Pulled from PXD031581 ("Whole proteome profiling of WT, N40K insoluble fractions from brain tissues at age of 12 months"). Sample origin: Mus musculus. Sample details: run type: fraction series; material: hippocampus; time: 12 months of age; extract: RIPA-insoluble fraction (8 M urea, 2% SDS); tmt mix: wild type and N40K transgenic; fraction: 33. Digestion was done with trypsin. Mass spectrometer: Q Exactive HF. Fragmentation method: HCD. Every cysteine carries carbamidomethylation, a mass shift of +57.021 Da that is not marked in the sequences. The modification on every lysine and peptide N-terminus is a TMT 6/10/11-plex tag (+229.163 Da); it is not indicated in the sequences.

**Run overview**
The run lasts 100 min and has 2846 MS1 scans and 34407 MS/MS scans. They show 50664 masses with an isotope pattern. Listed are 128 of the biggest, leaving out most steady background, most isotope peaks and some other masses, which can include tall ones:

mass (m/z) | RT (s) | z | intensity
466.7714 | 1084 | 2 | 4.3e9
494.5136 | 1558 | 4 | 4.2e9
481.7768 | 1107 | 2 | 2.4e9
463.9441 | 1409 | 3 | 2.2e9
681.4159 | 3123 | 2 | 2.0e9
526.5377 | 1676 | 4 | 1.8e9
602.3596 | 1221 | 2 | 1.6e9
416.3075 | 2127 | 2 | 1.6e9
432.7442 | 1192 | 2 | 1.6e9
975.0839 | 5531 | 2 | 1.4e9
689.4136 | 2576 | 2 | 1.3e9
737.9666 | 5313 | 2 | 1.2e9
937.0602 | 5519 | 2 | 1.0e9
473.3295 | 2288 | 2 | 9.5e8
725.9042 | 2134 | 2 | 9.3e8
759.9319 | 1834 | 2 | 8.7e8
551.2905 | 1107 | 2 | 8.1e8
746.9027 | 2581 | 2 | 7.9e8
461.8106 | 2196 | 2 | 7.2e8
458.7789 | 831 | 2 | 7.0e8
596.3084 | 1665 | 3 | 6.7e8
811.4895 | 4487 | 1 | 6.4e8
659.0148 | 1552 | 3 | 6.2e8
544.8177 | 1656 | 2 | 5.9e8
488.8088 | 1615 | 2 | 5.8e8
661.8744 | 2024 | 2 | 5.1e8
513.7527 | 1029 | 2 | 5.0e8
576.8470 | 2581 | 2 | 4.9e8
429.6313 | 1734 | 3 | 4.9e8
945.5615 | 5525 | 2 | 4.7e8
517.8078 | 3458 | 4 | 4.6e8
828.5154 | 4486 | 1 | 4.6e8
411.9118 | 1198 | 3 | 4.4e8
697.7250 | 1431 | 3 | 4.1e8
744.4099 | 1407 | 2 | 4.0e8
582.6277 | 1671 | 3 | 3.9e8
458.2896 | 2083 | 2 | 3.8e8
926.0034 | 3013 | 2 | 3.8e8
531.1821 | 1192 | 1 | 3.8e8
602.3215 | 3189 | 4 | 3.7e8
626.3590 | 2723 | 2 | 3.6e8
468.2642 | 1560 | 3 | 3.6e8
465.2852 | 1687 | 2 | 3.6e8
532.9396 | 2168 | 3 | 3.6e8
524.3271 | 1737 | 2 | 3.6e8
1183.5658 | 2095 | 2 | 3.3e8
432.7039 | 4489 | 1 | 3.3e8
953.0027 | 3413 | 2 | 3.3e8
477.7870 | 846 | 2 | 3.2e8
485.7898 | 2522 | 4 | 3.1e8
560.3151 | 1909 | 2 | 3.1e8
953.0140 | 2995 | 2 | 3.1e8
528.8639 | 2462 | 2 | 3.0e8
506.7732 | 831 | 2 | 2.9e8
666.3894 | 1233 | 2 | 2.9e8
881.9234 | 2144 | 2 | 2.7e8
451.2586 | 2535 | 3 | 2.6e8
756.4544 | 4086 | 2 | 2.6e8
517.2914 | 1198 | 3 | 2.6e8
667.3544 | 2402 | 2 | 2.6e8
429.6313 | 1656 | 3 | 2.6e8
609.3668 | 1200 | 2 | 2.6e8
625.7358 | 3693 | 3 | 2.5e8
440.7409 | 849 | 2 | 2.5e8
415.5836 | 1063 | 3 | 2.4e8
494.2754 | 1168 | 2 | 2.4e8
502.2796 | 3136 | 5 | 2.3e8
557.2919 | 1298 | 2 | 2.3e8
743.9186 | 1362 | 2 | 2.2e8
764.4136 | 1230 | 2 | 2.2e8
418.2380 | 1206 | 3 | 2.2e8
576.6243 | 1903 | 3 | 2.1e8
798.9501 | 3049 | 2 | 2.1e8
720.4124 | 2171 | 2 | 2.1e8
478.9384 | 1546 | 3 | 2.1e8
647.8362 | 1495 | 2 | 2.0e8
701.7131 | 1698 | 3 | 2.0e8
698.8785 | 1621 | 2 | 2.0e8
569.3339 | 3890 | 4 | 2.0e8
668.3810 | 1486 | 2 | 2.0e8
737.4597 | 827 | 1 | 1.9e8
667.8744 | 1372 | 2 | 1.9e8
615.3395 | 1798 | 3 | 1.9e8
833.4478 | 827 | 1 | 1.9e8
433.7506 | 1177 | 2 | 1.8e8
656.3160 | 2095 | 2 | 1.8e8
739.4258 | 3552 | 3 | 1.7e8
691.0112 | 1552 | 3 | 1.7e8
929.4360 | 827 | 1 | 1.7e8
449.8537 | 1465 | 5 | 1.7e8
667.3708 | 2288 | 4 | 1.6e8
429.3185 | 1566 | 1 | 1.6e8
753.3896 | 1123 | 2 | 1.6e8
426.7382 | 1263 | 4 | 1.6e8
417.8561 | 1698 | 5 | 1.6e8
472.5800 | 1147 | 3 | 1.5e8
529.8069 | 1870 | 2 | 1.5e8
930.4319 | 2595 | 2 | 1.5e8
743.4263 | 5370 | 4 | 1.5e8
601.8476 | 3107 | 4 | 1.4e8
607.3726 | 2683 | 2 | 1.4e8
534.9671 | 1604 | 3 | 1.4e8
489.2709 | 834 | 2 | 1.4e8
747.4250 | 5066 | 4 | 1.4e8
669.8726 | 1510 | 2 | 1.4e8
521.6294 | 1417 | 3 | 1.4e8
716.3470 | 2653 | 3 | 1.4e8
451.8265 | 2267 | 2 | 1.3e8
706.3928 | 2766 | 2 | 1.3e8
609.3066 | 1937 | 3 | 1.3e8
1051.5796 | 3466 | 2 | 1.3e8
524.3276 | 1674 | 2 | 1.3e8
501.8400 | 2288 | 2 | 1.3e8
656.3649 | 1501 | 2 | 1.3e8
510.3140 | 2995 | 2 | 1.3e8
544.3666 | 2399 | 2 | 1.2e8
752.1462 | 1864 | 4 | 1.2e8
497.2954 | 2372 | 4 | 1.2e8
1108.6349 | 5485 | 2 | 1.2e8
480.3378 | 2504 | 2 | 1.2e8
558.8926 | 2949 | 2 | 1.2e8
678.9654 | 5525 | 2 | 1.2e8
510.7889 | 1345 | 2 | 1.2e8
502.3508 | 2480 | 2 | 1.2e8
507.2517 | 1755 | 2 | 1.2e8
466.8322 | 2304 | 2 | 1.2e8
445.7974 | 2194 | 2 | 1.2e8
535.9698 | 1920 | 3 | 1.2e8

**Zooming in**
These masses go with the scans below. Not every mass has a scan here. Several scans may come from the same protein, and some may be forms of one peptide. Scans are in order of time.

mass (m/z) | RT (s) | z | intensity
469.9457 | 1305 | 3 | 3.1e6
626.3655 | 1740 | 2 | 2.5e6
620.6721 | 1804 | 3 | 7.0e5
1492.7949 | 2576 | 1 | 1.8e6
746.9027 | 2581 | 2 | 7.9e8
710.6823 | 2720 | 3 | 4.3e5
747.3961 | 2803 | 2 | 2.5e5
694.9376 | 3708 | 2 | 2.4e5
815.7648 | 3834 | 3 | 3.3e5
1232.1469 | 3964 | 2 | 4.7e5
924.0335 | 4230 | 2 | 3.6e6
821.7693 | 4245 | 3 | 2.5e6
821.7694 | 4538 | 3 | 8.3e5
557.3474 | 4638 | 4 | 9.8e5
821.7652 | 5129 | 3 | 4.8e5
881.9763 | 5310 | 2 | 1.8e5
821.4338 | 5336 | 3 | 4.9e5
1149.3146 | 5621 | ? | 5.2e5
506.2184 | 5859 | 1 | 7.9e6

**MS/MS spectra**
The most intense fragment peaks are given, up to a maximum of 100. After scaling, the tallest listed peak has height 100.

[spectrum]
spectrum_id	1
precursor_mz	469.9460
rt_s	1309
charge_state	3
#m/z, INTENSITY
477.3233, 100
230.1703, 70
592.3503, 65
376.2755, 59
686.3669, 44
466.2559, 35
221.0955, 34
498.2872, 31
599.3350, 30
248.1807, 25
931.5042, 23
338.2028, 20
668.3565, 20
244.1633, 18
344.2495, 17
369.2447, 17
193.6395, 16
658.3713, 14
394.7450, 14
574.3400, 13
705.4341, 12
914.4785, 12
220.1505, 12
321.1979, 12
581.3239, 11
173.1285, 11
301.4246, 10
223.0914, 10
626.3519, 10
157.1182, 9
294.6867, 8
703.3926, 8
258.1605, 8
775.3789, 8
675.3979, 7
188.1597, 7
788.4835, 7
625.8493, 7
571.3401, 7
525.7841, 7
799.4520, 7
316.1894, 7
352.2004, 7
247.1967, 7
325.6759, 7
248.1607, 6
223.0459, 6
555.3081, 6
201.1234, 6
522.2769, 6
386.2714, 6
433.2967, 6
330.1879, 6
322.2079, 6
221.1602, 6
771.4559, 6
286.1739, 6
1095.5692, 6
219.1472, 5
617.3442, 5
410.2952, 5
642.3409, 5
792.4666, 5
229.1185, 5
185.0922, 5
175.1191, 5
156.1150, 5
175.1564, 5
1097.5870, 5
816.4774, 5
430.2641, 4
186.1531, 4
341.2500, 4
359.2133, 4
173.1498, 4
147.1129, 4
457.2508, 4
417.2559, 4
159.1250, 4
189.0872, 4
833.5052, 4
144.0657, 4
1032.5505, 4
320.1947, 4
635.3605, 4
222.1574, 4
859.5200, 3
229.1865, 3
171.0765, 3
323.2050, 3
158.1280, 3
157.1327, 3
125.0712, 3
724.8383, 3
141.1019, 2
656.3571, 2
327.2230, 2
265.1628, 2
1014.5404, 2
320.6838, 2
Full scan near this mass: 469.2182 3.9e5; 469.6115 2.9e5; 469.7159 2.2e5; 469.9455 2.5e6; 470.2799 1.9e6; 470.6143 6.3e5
Explained peaks: y1 +K (376.28); y2 +T (477.32); y3 +D (592.35); y4 +L (705.43); y5 +S (792.47); b1 +R (386.27); b1(2+) (193.64); b2(2+) +E (258.16); b4 +TS (703.39); b4(2+) (352.20); b5 +L (816.48); b6 +D (931.50); b6(2+) (466.26); b7 +T (1032.55); y3-H2O (574.34); b2-NH3 (498.29); b3-NH3 (599.34); b4-NH3 (686.37); b5-NH3 (799.45); b6-NH3 (914.48); b6-H2O(2+) (457.25); b7-H2O (1014.54); a4 (675.40); a5 (788.48); TS-H2O internal (171.08); SL-CO internal (173.13); TS internal (189.09); SL internal (201.12); LD internal (229.12); intact tag (230.17)
Call: RETSLDTK
Conf.: secure, 99%
Source protein: Glial fibrillary acidic protein (Gfap, P03995)

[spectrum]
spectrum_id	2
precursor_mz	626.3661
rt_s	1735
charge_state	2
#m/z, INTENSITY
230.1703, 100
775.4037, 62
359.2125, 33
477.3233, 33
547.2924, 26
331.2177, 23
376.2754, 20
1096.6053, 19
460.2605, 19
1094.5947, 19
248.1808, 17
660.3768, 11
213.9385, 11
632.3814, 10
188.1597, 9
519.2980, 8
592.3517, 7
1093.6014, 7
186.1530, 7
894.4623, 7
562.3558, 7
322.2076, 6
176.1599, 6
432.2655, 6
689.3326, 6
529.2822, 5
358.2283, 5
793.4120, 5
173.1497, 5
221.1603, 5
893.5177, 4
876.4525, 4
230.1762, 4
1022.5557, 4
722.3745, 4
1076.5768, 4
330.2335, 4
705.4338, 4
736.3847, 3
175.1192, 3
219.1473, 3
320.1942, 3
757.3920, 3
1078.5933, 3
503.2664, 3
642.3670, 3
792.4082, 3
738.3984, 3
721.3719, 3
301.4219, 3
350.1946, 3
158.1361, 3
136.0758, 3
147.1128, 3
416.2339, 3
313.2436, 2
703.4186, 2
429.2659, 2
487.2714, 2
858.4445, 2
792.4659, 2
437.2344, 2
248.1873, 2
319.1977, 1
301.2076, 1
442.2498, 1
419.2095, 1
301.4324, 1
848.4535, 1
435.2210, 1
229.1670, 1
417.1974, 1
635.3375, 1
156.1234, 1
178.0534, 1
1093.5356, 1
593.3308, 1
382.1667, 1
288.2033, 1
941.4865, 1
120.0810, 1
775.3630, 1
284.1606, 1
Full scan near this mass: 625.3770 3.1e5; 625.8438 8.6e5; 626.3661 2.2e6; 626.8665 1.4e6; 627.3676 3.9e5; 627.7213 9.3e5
Compared with scan 1, this peptide measures about 156.10 Da lighter. Recurring here: scan 1's y1, y2, y3, y4 and y5. Moved by the same mass: scan 1's b4 to 547.29 (b3 here), b5 to 660.38 (b4 here), b6 to 775.40 (b5 here), b7 to 876.45 (b6 here).
Explained peaks: y1 +K (376.28); y2 +T (477.32); y3 +D (592.35); y4 +L (705.43); y5 +S (792.47); y6 +T (893.52); b1 +E (359.21); b2 +T (460.26); b3 +S (547.29); b4 +L (660.38); b5 +D (775.40); b6 +T (876.45); b2-H2O (442.25); b3-H2O (529.28); b4-H2O (642.37); b5-H2O (757.39); b6-H2O (858.44); a1 (331.22); a2 (432.27); a3 (519.30); a4 (632.38); a6 (848.45); TSLD internal (417.20); intact tag (230.17)
Call: ETSLDTK
Conf.: secure, 99%
Source protein: Glial fibrillary acidic protein (Gfap, P03995)

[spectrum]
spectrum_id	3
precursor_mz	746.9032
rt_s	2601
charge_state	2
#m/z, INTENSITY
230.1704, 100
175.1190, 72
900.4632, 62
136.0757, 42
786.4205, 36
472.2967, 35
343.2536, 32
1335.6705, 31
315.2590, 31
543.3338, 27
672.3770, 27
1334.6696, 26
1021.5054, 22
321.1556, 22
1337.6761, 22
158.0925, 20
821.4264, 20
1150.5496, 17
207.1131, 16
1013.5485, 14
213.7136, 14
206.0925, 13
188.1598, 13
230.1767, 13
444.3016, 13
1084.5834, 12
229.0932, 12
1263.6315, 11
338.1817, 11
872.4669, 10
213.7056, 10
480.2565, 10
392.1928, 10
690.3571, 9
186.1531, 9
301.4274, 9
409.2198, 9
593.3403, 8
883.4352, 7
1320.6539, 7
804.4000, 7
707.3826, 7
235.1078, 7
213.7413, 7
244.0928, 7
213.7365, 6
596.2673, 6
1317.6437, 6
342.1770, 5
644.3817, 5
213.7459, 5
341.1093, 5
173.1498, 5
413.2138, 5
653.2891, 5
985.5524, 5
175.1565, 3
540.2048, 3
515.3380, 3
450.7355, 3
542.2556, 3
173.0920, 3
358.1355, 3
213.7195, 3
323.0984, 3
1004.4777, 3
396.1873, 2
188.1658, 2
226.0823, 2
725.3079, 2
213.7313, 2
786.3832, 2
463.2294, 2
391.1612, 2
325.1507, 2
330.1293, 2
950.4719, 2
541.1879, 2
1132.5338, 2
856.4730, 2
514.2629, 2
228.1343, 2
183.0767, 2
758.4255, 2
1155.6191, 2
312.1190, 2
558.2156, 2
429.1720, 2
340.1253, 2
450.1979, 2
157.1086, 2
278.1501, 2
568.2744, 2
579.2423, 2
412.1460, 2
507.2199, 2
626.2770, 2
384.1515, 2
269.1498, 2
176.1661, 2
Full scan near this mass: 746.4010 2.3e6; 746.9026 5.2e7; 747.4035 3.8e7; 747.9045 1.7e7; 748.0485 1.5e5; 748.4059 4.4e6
Explained peaks: y1 +R (175.12); y2 +Y (338.18); y3 +A (409.22); y4 +A (480.26); y5 +L (593.34); y6 +N (707.38); y7 +N (821.43); y8 +E (950.47); y9 +A (1021.51); y10 +E (1150.55); b1 +L (343.25); b2 +E (472.30); b3 +A (543.33); b4 +E (672.38); b5 +N (786.42); b6 +N (900.46); b7 +L (1013.55); b8 +A (1084.58); b9 +A (1155.62); y1-H2O (157.11); y1-NH3 (158.09); y2-NH3 (321.16); y3-NH3 (392.19); y4-NH3 (463.23); y6-NH3 (690.36); y7-NH3 (804.40); y9-NH3 (1004.48); y10-H2O (1132.53); b6-NH3 (883.44); a1 (315.26); a2 (444.30); a3 (515.34); a4 (644.38); a5 (758.43); a6 (872.47); a7 (985.55); AY-CO internal (207.11); EN-H2O internal (226.08); NL internal (228.13); NN internal (229.09); AY internal (235.11); EN internal (244.09); EAE-H2O internal (312.12); EAE internal (330.13); ENN-H2O internal (340.13); NNL internal (342.18); ENN internal (358.14); NNLA internal (413.21); AENN internal (429.17); immonium Y (136.08); intact tag (230.17)
Call: LEAENNLAAYR
Conf.: secure, 99%
Source protein: Glial fibrillary acidic protein (Gfap, P03995)

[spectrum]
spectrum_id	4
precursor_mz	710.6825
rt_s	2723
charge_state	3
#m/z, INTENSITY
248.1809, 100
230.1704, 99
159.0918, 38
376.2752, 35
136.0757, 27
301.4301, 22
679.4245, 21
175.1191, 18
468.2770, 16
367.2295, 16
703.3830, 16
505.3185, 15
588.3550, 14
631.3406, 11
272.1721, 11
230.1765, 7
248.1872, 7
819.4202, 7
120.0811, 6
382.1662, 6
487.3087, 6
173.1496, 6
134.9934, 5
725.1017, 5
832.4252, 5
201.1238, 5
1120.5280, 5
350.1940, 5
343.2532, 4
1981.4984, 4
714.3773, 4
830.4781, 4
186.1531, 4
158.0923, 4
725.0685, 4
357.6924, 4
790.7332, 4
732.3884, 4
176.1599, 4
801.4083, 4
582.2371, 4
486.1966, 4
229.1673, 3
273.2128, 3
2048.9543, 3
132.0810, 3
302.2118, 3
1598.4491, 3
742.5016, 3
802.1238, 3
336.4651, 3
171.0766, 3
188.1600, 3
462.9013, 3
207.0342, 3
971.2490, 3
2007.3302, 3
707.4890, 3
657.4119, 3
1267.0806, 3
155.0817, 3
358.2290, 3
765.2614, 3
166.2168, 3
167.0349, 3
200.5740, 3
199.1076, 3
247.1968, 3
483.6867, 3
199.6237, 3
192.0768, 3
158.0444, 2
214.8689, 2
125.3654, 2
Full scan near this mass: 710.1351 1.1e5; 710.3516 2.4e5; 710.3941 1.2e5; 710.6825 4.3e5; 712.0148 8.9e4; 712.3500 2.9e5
Explained peaks: y1 +K (376.28); y2 +E (505.32); b1 +H (367.23); b2 +T (468.28); b3 +Y (631.34); b4 +T (732.39); b5 +S (819.42); b7 +WD (1120.53); y2-H2O (487.31); y3-CH4SO (588.36); y4-CH4SO (703.38); y5-CH4SO (832.43); b4-H2O (714.38); b4-H2O(2+) (357.69); b5-H2O (801.41); immonium Y (136.08); immonium W (159.09); intact tag (230.17)
Call: HTYTSWDLEDM[+15.9949]EK with an M+1 precursor
Conf.: secure, 98%
Source protein: Rho GTPase-activating protein 32 (Arhgap32, Q811P8)

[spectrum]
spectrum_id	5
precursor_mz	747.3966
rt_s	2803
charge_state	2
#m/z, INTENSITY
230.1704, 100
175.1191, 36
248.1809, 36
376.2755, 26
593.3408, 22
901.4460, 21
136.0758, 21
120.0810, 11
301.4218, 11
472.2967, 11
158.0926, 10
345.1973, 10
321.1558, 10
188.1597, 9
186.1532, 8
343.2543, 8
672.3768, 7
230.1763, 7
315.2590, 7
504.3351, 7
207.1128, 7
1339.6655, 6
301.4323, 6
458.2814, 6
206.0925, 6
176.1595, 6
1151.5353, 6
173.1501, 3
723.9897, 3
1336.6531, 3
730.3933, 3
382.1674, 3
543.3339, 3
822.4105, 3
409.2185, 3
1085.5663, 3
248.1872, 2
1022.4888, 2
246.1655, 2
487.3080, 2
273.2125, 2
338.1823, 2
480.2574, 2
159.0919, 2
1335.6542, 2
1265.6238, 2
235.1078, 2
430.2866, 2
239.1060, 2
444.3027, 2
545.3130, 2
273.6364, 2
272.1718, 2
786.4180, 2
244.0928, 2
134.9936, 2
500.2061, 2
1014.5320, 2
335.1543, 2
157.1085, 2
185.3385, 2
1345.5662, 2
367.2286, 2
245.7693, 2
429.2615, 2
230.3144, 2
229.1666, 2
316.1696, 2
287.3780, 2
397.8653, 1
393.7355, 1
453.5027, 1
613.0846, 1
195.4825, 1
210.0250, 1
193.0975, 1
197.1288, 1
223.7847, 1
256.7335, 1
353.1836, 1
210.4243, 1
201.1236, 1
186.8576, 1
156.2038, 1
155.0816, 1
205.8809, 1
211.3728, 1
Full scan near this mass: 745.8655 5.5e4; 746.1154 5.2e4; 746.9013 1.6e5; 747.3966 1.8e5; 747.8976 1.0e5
Relative to scan 3, this peptide measures about 0.99 Da heavier. The peaks in common include scan 3's b3, b4, b5, y1, y2, y3, y4 and y5. Moved by the same mass: scan 3's b6 to 901.45, b7 to 1014.53, b8 to 1085.57, y7 to 822.41, y9 to 1022.49.
Explained peaks: y1 +R (175.12); y2 +Y (338.18); y3 +A (409.22); y4 +A (480.26); y5 +L (593.34); y7 +NN[+0.9840] (822.41); y9 +AE (1022.49); y10 +E (1151.54); b1 +L (343.25); b2 +E (472.30); b3 +A (543.33); b4 +E (672.38); b5 +N (786.42); b6 +N[+0.9840] (901.45); b7 +L (1014.53); b8 +A (1085.57); y1-H2O (157.11); y1-NH3 (158.09); y2-NH3 (321.16); a1 (315.26); a2 (444.30); immonium Y (136.08); intact tag (230.17)
Call: LEAENN[+0.9840]LAAYR
Conf.: secure, 99%
Source protein: Glial fibrillary acidic protein (Gfap, P03995)

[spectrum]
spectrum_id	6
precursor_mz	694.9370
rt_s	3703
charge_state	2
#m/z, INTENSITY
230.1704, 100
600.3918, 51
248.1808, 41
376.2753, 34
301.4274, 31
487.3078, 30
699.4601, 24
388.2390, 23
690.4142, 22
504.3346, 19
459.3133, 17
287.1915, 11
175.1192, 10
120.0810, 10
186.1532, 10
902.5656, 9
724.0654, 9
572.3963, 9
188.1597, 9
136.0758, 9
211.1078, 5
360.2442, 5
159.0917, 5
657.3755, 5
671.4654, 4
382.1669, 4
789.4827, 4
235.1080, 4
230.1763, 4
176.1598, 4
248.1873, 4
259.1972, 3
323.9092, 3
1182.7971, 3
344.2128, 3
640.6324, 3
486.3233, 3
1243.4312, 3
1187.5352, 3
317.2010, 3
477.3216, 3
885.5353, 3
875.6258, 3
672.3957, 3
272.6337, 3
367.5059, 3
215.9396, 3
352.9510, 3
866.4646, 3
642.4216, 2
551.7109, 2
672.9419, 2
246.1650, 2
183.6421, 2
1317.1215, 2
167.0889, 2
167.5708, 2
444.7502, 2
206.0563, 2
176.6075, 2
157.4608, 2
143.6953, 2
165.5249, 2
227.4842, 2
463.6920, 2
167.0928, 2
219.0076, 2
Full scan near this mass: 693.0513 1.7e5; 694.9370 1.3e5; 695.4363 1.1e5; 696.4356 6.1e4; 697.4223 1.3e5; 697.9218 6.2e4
Explained peaks: y1 +K (376.28); y2 +Q (504.33); y3 +W (690.41); y4 +V (789.48); y5 +L (902.57); b1 +G (287.19); b2 +T (388.24); b3 +V (487.31); b4 +L (600.39); b5 +V (699.46); b6 +W (885.54); y2-H2O (486.32); a1 (259.20); a2 (360.24); a3 (459.31); a4 (572.40); a5 (671.47); immonium W (159.09); intact tag (230.17)
Call: GTVLVWQK
Conf.: secure, 99%
Source protein: Probable tRNA(His) guanylyltransferase (Thg1l, Q9CY52)

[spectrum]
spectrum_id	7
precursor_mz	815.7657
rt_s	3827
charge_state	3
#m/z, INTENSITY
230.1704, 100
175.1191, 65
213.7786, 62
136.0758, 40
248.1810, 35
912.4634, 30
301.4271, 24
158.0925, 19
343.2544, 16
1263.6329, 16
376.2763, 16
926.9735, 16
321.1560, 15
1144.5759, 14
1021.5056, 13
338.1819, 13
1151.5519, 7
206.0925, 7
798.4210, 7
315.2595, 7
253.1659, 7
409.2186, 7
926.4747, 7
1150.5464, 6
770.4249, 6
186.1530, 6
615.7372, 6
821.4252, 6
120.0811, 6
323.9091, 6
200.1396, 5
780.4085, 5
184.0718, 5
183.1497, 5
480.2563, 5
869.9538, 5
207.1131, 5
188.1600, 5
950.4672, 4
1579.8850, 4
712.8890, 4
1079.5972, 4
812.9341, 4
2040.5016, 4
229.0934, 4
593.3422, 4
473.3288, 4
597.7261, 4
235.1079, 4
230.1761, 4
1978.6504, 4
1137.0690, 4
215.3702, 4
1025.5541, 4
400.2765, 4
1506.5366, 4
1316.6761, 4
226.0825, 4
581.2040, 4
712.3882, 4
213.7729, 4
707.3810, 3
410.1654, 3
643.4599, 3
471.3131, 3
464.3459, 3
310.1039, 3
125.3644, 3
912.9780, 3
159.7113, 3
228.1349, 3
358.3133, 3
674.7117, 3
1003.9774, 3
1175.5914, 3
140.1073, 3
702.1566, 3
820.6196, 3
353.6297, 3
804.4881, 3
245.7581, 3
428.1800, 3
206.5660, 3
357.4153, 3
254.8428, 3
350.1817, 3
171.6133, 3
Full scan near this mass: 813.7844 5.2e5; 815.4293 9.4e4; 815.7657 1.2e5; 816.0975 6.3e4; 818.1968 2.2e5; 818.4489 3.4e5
Explained peaks: y1 +R (175.12); y2 +Y (338.18); y3 +A (409.22); y4 +A (480.26); y5 +L (593.34); y6 +N (707.38); y7 +N (821.43); y8 +E (950.47); y9 +A (1021.51); y10 +E (1150.55); y11 +L (1263.63); b1 +L (343.25); b2 +Q (471.31); b10(2+) (712.89); b13(2+) +AEN (869.95); b14(2+) +N (926.97); y1-NH3 (158.09); y2-NH3 (321.16); b5-H2O (798.42); a1 (315.26); immonium Y (136.08); intact tag (230.17); y10 M+1 (1151.55)
Call: LQDETN[-17.0265]LRLEAENNLAAYR
Conf.: outside chance, 30%
Alternatives: another sequence or form, favoured, 70%
Source protein: Glial fibrillary acidic protein (Gfap, P03995), if the peptide is right

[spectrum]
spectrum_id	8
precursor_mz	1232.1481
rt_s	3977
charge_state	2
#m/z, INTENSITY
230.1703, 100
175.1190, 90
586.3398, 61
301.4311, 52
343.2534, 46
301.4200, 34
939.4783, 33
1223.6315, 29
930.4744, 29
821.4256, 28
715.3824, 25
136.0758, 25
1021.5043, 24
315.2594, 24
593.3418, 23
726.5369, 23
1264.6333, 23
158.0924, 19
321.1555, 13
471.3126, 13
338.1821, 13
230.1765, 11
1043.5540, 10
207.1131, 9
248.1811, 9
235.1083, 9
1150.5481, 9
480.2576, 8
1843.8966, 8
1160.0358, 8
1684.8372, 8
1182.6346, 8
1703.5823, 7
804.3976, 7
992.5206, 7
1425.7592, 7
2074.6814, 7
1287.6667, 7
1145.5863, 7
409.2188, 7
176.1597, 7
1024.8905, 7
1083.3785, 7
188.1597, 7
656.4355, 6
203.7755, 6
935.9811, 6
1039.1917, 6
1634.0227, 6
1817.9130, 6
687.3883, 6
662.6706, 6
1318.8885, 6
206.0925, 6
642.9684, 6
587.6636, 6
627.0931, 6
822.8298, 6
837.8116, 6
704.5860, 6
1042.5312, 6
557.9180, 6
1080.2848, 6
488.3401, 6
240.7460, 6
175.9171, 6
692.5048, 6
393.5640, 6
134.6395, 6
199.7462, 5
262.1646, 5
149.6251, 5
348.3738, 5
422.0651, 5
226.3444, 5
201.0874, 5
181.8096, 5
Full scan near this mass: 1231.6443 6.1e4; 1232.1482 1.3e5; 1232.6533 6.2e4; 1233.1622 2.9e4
Explained peaks: y1 +R (175.12); y2 +Y (338.18); y3 +A (409.22); y4 +A (480.26); y5 +L (593.34); y7 +NN (821.43); y9 +AE (1021.50); y10 +E (1150.55); b1 +L (343.25); b2 +Q (471.31); b3 +D (586.34); b4 +E (715.38); b6 +TN (930.47); b7 +L (1043.55); y1-NH3 (158.09); y2-NH3 (321.16); y7-NH3 (804.40); b8-NH3 (1182.63); a1 (315.26); a4 (687.39); EA internal (201.09); AY-CO internal (207.11); AY internal (235.11); immonium Y (136.08); intact tag (230.17)
Call: LQDETNLRLEAENNLAAYR with an M+1 precursor
Conf.: secure, 99%
Source protein: Glial fibrillary acidic protein (Gfap, P03995)

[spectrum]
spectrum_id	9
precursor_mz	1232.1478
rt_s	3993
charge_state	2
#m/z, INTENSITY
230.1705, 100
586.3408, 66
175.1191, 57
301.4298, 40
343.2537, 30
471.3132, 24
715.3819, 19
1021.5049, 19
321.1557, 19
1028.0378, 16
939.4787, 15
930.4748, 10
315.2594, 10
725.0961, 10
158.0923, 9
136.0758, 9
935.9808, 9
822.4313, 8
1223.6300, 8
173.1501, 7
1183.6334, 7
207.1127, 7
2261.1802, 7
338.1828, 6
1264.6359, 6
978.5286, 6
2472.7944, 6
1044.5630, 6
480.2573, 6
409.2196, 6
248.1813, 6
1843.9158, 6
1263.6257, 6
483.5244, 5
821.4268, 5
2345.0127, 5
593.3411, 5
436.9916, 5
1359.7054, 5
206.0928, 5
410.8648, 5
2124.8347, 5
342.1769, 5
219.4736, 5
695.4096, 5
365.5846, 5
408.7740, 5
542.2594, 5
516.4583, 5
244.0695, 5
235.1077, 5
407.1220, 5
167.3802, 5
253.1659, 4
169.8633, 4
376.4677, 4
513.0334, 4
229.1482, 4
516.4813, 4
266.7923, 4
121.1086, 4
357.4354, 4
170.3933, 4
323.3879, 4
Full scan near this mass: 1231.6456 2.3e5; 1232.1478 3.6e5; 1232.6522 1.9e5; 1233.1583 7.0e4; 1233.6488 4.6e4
Explained peaks: y1 +R (175.12); y2 +Y (338.18); y3 +A (409.22); y4 +A (480.26); y5 +L (593.34); y7 +NN (821.43); y9 +AE (1021.50); y11 +LE (1263.63); b1 +L (343.25); b2 +Q (471.31); b3 +D (586.34); b4 +E (715.38); b6 +TN (930.47); y1-NH3 (158.09); y2-NH3 (321.16); a1 (315.26); AY-CO internal (207.11); AY internal (235.11); NNL internal (342.18); immonium Y (136.08); intact tag (230.17); y7 M+1 (822.43); y11 M+1 (1264.64)
Call: LQDETNLRLEAENNLAAYR with an M+1 precursor
Conf.: favoured, 75%
Alternatives: LQDETN[+0.9840]LRLEAENNLAAYR, outside chance, 25%
The extra dalton could be deamidation or an isotope peak.
Source protein: Glial fibrillary acidic protein (Gfap, P03995)

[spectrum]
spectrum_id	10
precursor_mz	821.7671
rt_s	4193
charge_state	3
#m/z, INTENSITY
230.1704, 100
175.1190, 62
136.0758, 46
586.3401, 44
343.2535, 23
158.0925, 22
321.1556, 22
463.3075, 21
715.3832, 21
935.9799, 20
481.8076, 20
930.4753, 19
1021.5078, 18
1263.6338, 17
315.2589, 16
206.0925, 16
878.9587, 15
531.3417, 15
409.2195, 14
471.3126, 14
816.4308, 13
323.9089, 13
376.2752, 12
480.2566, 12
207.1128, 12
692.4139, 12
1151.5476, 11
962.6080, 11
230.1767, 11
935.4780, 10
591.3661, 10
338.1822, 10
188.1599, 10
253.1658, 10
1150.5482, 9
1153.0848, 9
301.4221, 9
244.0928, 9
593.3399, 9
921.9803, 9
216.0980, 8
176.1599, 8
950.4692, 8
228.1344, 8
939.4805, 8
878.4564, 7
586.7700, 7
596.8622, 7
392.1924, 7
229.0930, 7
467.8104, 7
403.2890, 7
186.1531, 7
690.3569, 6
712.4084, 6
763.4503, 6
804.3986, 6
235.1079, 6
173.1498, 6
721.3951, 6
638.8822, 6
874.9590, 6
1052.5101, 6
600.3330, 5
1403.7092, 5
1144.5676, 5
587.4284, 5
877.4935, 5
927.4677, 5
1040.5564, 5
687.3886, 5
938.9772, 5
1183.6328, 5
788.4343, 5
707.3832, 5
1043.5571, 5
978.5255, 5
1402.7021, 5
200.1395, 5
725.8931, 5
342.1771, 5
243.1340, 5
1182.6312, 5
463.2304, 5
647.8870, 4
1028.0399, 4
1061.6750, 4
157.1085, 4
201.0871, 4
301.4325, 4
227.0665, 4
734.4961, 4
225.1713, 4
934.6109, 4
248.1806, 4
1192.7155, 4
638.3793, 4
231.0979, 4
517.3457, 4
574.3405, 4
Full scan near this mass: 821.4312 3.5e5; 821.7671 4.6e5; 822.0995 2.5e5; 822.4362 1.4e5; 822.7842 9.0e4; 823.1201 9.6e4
Explained peaks: y1 +R (175.12); y2 +Y (338.18); y3 +A (409.22); y4 +A (480.26); y5 +L (593.34); y6 +N (707.38); y8 +EN (950.47); y9 +A (1021.51); y10 +E (1150.55); y11 +L (1263.63); y16(2+) (938.98); b1 +L (343.25); b2 +Q (471.31); b3 +D (586.34); b4 +E (715.38); b5 +T (816.43); b6 +N (930.48); b7 +L (1043.56); b8(2+) +R (600.33); b10(2+) +LE (721.40); b13(2+) +AEN (878.46); b14(2+) +N (935.48); y1-H2O (157.11); y1-NH3 (158.09); y2-NH3 (321.16); y3-NH3 (392.19); y4-NH3 (463.23); y6-NH3 (690.36); y7-NH3 (804.40); y12-NH3 (1402.70); b8-NH3 (1182.63); a1 (315.26); a4 (687.39); a5 (788.43); NL-CO internal (200.14); EA internal (201.09); AY-CO internal (207.11); TN internal (216.10); NL internal (228.13); NN internal (229.09); ET internal (231.10); AY internal (235.11); LE internal (243.13); QD internal (244.09); NNL internal (342.18); immonium Y (136.08); intact tag (230.17); b13(2+) M+1 (878.96); b14(2+) M+1 (935.98); y16(2+) M+1 (939.48); y10 M+1 (1151.55); b8-NH3 M+1 (1183.63); y12-NH3 M+1 (1403.71)
Call: LQDETNLRLEAENNLAAYR with an M+1 precursor
Conf.: probable, 90%
Source protein: Glial fibrillary acidic protein (Gfap, P03995)

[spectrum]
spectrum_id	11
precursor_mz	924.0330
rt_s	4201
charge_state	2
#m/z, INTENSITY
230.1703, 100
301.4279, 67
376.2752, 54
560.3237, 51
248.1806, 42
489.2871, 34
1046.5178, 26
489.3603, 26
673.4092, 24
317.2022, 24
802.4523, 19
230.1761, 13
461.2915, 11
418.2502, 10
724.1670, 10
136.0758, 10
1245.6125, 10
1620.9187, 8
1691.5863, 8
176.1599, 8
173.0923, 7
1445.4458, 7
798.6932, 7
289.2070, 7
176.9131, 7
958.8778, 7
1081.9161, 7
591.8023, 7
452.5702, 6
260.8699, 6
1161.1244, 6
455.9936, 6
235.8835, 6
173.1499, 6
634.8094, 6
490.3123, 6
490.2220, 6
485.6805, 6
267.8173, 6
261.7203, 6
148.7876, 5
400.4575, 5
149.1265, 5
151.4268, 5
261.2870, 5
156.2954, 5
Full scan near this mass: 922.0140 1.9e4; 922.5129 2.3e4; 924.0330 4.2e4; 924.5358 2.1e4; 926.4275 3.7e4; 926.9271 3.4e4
Explained peaks: y1 +K (376.28); y2 +L (489.36); b1 +S (317.20); b2 +T (418.25); b3 +A (489.29); b4 +A (560.32); b5 +L (673.41); b6 +E (802.45); b8 +ED (1046.52); b10 +AQ (1245.61); a1 (289.21); a3 (461.29); TA internal (173.09); intact tag (230.17)
Call: STAALEEDAQILK
Conf.: secure, 99%
Source protein: Rho guanine nucleotide exchange factor 7 (Arhgef7, Q9ES28) (or a close relative)

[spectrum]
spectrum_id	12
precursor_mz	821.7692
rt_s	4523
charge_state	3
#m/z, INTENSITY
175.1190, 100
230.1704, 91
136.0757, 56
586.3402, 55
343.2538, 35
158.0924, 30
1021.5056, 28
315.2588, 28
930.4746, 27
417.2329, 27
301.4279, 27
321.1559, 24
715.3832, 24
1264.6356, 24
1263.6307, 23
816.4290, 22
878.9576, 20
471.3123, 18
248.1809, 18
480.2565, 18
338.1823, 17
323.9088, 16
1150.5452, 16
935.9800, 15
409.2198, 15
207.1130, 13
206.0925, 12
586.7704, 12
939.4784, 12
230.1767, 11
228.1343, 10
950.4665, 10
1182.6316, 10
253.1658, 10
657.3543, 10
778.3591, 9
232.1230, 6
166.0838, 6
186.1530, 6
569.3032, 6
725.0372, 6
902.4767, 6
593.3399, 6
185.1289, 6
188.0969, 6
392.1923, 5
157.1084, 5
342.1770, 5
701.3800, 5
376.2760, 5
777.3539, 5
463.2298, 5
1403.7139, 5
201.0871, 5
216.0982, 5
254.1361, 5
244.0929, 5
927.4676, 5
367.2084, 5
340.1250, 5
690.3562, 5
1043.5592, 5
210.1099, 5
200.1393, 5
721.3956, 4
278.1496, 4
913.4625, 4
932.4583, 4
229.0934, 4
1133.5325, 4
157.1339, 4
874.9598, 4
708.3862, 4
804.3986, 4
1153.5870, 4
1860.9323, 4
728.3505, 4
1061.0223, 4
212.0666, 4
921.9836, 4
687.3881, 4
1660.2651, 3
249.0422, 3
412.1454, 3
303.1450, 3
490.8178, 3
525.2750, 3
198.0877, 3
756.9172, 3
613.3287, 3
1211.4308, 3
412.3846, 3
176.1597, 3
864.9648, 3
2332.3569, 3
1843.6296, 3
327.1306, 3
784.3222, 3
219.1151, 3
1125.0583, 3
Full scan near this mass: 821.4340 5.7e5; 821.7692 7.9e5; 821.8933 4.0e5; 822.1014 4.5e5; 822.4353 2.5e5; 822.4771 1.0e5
Explained peaks: y1 +R (175.12); y2 +Y (338.18); y3 +A (409.22); y4 +A (480.26); y5 +L (593.34); y8 +ENN (950.47); y9 +A (1021.51); y10 +E (1150.55); y11 +L (1263.63); b1 +L (343.25); b2 +Q (471.31); b3 +D (586.34); b4 +E (715.38); b5 +T (816.43); b6 +N (930.47); b7 +L (1043.56); b10(2+) +RLE (721.40); b11(2+) +A (756.92); y1-H2O (157.11); y1-NH3 (158.09); y2-NH3 (321.16); y3-NH3 (392.19); y4-NH3 (463.23); y6-NH3 (690.36); y7-NH3 (804.40); y8-H2O (932.46); b8-NH3 (1182.63); a1 (315.26); a4 (687.39); a6 (902.48); LA-CO internal (157.13); LA internal (185.13); TN-H2O internal (198.09); NL-CO internal (200.14); EA internal (201.09); TN internal (216.10); NL internal (228.13); NN internal (229.09); QD internal (244.09); NNL internal (342.18); immonium Y (136.08); intact tag (230.17); y11 M+1 (1264.64)
Call: LQDETNLRLEAENNLAAYR with an M+1 precursor
Conf.: probable, 90%
Source protein: Glial fibrillary acidic protein (Gfap, P03995)

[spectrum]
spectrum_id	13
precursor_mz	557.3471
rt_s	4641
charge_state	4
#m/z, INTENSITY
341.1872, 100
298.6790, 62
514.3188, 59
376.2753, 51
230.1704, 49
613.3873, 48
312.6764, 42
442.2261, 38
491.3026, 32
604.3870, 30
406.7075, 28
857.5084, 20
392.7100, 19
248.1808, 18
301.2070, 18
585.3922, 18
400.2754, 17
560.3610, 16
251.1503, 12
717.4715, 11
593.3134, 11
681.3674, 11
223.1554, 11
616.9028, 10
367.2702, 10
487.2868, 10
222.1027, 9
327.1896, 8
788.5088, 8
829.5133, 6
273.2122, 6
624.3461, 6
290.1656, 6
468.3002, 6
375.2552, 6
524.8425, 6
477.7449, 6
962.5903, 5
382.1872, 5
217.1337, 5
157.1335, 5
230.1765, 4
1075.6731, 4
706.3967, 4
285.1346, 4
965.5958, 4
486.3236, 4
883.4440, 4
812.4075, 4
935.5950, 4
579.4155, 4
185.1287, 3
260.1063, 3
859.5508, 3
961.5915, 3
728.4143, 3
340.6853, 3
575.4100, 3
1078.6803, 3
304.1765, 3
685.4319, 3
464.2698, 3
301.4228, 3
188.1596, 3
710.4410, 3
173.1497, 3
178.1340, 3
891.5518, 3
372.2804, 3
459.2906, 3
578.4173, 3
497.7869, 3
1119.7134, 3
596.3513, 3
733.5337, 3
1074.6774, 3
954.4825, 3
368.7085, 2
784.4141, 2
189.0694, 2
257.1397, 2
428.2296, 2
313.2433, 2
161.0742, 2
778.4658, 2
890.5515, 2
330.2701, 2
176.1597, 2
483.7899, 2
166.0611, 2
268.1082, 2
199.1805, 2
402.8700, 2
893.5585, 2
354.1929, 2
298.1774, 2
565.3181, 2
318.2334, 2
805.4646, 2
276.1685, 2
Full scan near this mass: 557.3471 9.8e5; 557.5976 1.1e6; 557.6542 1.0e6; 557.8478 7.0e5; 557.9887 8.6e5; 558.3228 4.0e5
Explained peaks: y1 +K (376.28); y2 +K (733.53); y2(2+) (367.27); y4 +SD (935.60); y4(2+) (468.30); y5(2+) +L (524.84); y6 +A (1119.71); y6(2+) (560.36); y7(2+) +L (616.90); y8(2+) +H (685.43); b1 +A (301.21); b2 +V (400.28); b3 +N (514.32); b4 +V (613.39); b5 +P (710.44); b6 +F (857.51); b7(2+) +H (497.79); y4-H2O(2+) (459.29); a1 (273.21); a2 (372.28); a3 (486.32); a4 (585.39); a6 (829.51); PFH internal (382.19); intact tag (230.17)
Call: AVNVPFHLALSDKK
Conf.: secure, 99%
Source protein: Rab3 GTPase-activating protein non-catalytic subunit (Rab3gap2, Q8BMG7)
Another precursor seems to contribute: AWHGMAALLDK, 3+, precursor 557.65. Ions: b2 (487.29); y2 (491.30); y3 (604.39); b3 (624.35); b4 (681.37); y4 (717.47); y5 (788.51); b5 (812.41); y6 (859.55); b6 (883.44); b7 (954.48)

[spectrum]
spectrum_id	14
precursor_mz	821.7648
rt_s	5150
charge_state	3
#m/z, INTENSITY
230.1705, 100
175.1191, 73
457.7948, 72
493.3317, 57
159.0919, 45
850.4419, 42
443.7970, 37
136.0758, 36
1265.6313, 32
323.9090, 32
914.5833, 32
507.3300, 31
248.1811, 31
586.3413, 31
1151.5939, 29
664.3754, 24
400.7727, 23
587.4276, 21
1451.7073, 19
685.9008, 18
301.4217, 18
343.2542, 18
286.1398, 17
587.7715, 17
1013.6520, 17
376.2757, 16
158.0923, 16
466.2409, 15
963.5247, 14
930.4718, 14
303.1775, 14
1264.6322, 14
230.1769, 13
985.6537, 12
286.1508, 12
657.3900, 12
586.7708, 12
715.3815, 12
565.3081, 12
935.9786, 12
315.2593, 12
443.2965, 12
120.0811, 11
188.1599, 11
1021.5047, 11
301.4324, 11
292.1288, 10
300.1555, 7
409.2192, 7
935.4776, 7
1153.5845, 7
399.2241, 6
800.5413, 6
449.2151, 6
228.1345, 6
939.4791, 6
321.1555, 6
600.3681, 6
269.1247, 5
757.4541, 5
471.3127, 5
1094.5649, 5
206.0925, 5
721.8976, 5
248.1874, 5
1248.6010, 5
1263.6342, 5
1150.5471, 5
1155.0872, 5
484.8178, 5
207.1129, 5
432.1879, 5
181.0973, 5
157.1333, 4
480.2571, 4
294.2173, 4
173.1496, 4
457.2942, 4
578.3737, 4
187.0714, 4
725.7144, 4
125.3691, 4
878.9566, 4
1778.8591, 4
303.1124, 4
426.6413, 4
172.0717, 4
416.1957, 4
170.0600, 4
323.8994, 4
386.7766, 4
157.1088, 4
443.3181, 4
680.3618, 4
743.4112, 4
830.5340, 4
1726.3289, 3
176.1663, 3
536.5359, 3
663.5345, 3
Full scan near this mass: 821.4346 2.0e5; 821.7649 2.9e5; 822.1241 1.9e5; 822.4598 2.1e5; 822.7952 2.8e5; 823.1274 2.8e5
Explained peaks: y1 +R (175.12); y3 +AY (409.22); y4 +A (480.26); y9 (1021.50); y10 +E (1150.55); y11 +L (1263.63); b1 +L (343.25); b2 +Q (471.31); b3 +D (586.34); b4 +E (715.38); b6 +TN (930.47); b14(2+) (935.48); y1-H2O (157.11); y1-NH3 (158.09); y2-NH3 (321.16); a1 (315.26); a2 (443.32); immonium Y (136.08); intact tag (230.17); b14(2+) M+1 (935.98); y11 M+1 (1264.63)
Call: LQDETNLRLEAENNLAAYR with an M+1 precursor
Conf.: outside chance, 35%
Alternatives: LQDETN[+0.9840]LRLEAENNLAAYR, outside chance, 15%; another sequence or form, uncertain, 50%
The extra dalton could be deamidation or an isotope peak.
Source protein: Glial fibrillary acidic protein (Gfap, P03995), if the peptide is right

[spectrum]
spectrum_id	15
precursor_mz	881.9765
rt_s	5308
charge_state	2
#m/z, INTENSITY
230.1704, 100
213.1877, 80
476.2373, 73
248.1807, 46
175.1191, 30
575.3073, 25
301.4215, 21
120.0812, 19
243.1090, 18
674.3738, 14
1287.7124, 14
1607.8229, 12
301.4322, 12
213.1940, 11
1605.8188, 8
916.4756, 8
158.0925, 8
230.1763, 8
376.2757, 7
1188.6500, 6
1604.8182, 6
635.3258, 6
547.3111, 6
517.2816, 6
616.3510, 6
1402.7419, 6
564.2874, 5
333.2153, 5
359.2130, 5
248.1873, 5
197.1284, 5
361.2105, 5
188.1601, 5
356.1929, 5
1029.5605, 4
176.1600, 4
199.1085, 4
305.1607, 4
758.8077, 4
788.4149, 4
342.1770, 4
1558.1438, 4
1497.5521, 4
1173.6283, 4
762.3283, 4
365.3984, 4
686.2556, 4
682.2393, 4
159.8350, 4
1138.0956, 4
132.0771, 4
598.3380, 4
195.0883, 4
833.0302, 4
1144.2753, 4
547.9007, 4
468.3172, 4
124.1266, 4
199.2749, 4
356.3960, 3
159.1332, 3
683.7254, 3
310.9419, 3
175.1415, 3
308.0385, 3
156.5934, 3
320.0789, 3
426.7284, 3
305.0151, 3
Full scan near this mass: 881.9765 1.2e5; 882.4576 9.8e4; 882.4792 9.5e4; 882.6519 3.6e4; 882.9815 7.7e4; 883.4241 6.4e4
Explained peaks: y1 +R (175.12); y5 (564.29); y6 +A (635.33); y11 (1188.65); y12 +V (1287.71); y13 +D (1402.74); b1 +M (361.21); b2 +D (476.24); b3 +V (575.31); b4 +V (674.37); b5 +N (788.41); b6 +Q (916.48); b7 +L (1029.56); y1-NH3 (158.09); y2-NH3 (305.16); a1 (333.22); a3 (547.31); GGQ internal (243.11); VNQ internal (342.18); NQL internal (356.19); immonium F (120.08); intact tag (230.17)
Call: MDVVNQLVAGGQFR
Conf.: secure, 99%
Source protein: Synaptophysin (Syp, Q62277)

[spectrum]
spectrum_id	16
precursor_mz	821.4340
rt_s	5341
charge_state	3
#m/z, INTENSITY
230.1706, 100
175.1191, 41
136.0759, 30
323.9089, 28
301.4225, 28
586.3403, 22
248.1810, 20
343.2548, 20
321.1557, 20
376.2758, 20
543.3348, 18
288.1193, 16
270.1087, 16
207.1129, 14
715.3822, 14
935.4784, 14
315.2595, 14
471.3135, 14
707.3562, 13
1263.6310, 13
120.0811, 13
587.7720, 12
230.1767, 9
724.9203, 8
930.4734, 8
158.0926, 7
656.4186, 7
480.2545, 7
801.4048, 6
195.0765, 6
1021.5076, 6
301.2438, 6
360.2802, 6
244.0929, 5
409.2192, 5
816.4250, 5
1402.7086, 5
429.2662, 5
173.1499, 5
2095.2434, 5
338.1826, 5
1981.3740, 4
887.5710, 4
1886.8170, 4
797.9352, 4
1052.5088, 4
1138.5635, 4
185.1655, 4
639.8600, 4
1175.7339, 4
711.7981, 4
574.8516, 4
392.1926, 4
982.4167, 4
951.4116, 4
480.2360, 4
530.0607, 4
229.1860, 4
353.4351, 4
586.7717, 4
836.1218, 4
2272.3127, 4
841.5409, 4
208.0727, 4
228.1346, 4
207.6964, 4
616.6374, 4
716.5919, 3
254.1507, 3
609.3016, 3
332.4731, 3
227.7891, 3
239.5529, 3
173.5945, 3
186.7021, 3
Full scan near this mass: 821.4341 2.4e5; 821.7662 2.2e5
Relative to scan 3, this peptide measures about 969.49 Da heavier. The peaks in common include scan 3's b1, y1, y2, y3, y4 and y9.
Explained peaks: y1 +R (175.12); y2 +Y (338.18); y3 +A (409.22); y4 +A (480.25); y9 (1021.51); y11 +LE (1263.63); b1 +L (343.25); b2 +Q (471.31); b3 +D (586.34); b4 +E (715.38); b5 +T (816.43); b6 +N (930.47); b14(2+) (935.48); y1-NH3 (158.09); y2-NH3 (321.16); y3-NH3 (392.19); y12-NH3 (1402.71); a1 (315.26); immonium Y (136.08); intact tag (230.17)
Call: LQDETNLRLEAENNLAAYR
Conf.: secure, 99%
Source protein: Glial fibrillary acidic protein (Gfap, P03995)

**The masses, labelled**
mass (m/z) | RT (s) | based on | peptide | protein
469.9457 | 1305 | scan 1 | RETSLDTK | Gfap
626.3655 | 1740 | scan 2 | ETSLDTK | Gfap
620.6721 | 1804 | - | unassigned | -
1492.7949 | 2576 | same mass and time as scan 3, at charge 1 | LEAENNLAAYR | Gfap
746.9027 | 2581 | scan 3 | LEAENNLAAYR | Gfap
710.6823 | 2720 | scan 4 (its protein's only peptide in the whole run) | HTYTSWDLEDM[+15.9949]EK with an M+1 precursor | Arhgap32 (rests on one peptide)
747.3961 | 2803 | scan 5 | LEAENN[+0.9840]LAAYR | Gfap
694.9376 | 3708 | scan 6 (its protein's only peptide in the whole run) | GTVLVWQK | Thg1l (rests on one peptide)
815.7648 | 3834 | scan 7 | LQDETN[-17.0265]LRLEAENNLAAYR (only a guess) | Gfap, if the peptide is right
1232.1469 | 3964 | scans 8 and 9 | LQDETNLRLEAENNLAAYR with an M+1 precursor | Gfap
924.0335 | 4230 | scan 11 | STAALEEDAQILK | Arhgef7 (or a close relative)
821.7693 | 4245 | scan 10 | LQDETNLRLEAENNLAAYR with an M+1 precursor | Gfap
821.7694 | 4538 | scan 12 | LQDETNLRLEAENNLAAYR with an M+1 precursor | Gfap
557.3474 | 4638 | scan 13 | AVNVPFHLALSDKK | Rab3gap2
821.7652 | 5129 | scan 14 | LQDETNLRLEAENNLAAYR with an M+1 precursor (only a guess) | Gfap, if the peptide is right
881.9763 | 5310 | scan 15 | MDVVNQLVAGGQFR | Syp
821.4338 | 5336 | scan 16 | LQDETNLRLEAENNLAAYR | Gfap
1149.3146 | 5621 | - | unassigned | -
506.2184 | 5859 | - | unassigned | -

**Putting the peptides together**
- Scans 1, 2, 3, 5, 8, 9, 10, 12 and 16: 4 peptides of Glial fibrillary acidic protein (Gfap, P03995). These scans cover residues 152-170 and 387-394 of its 430 residues. Scans 7 and 14 may belong here too.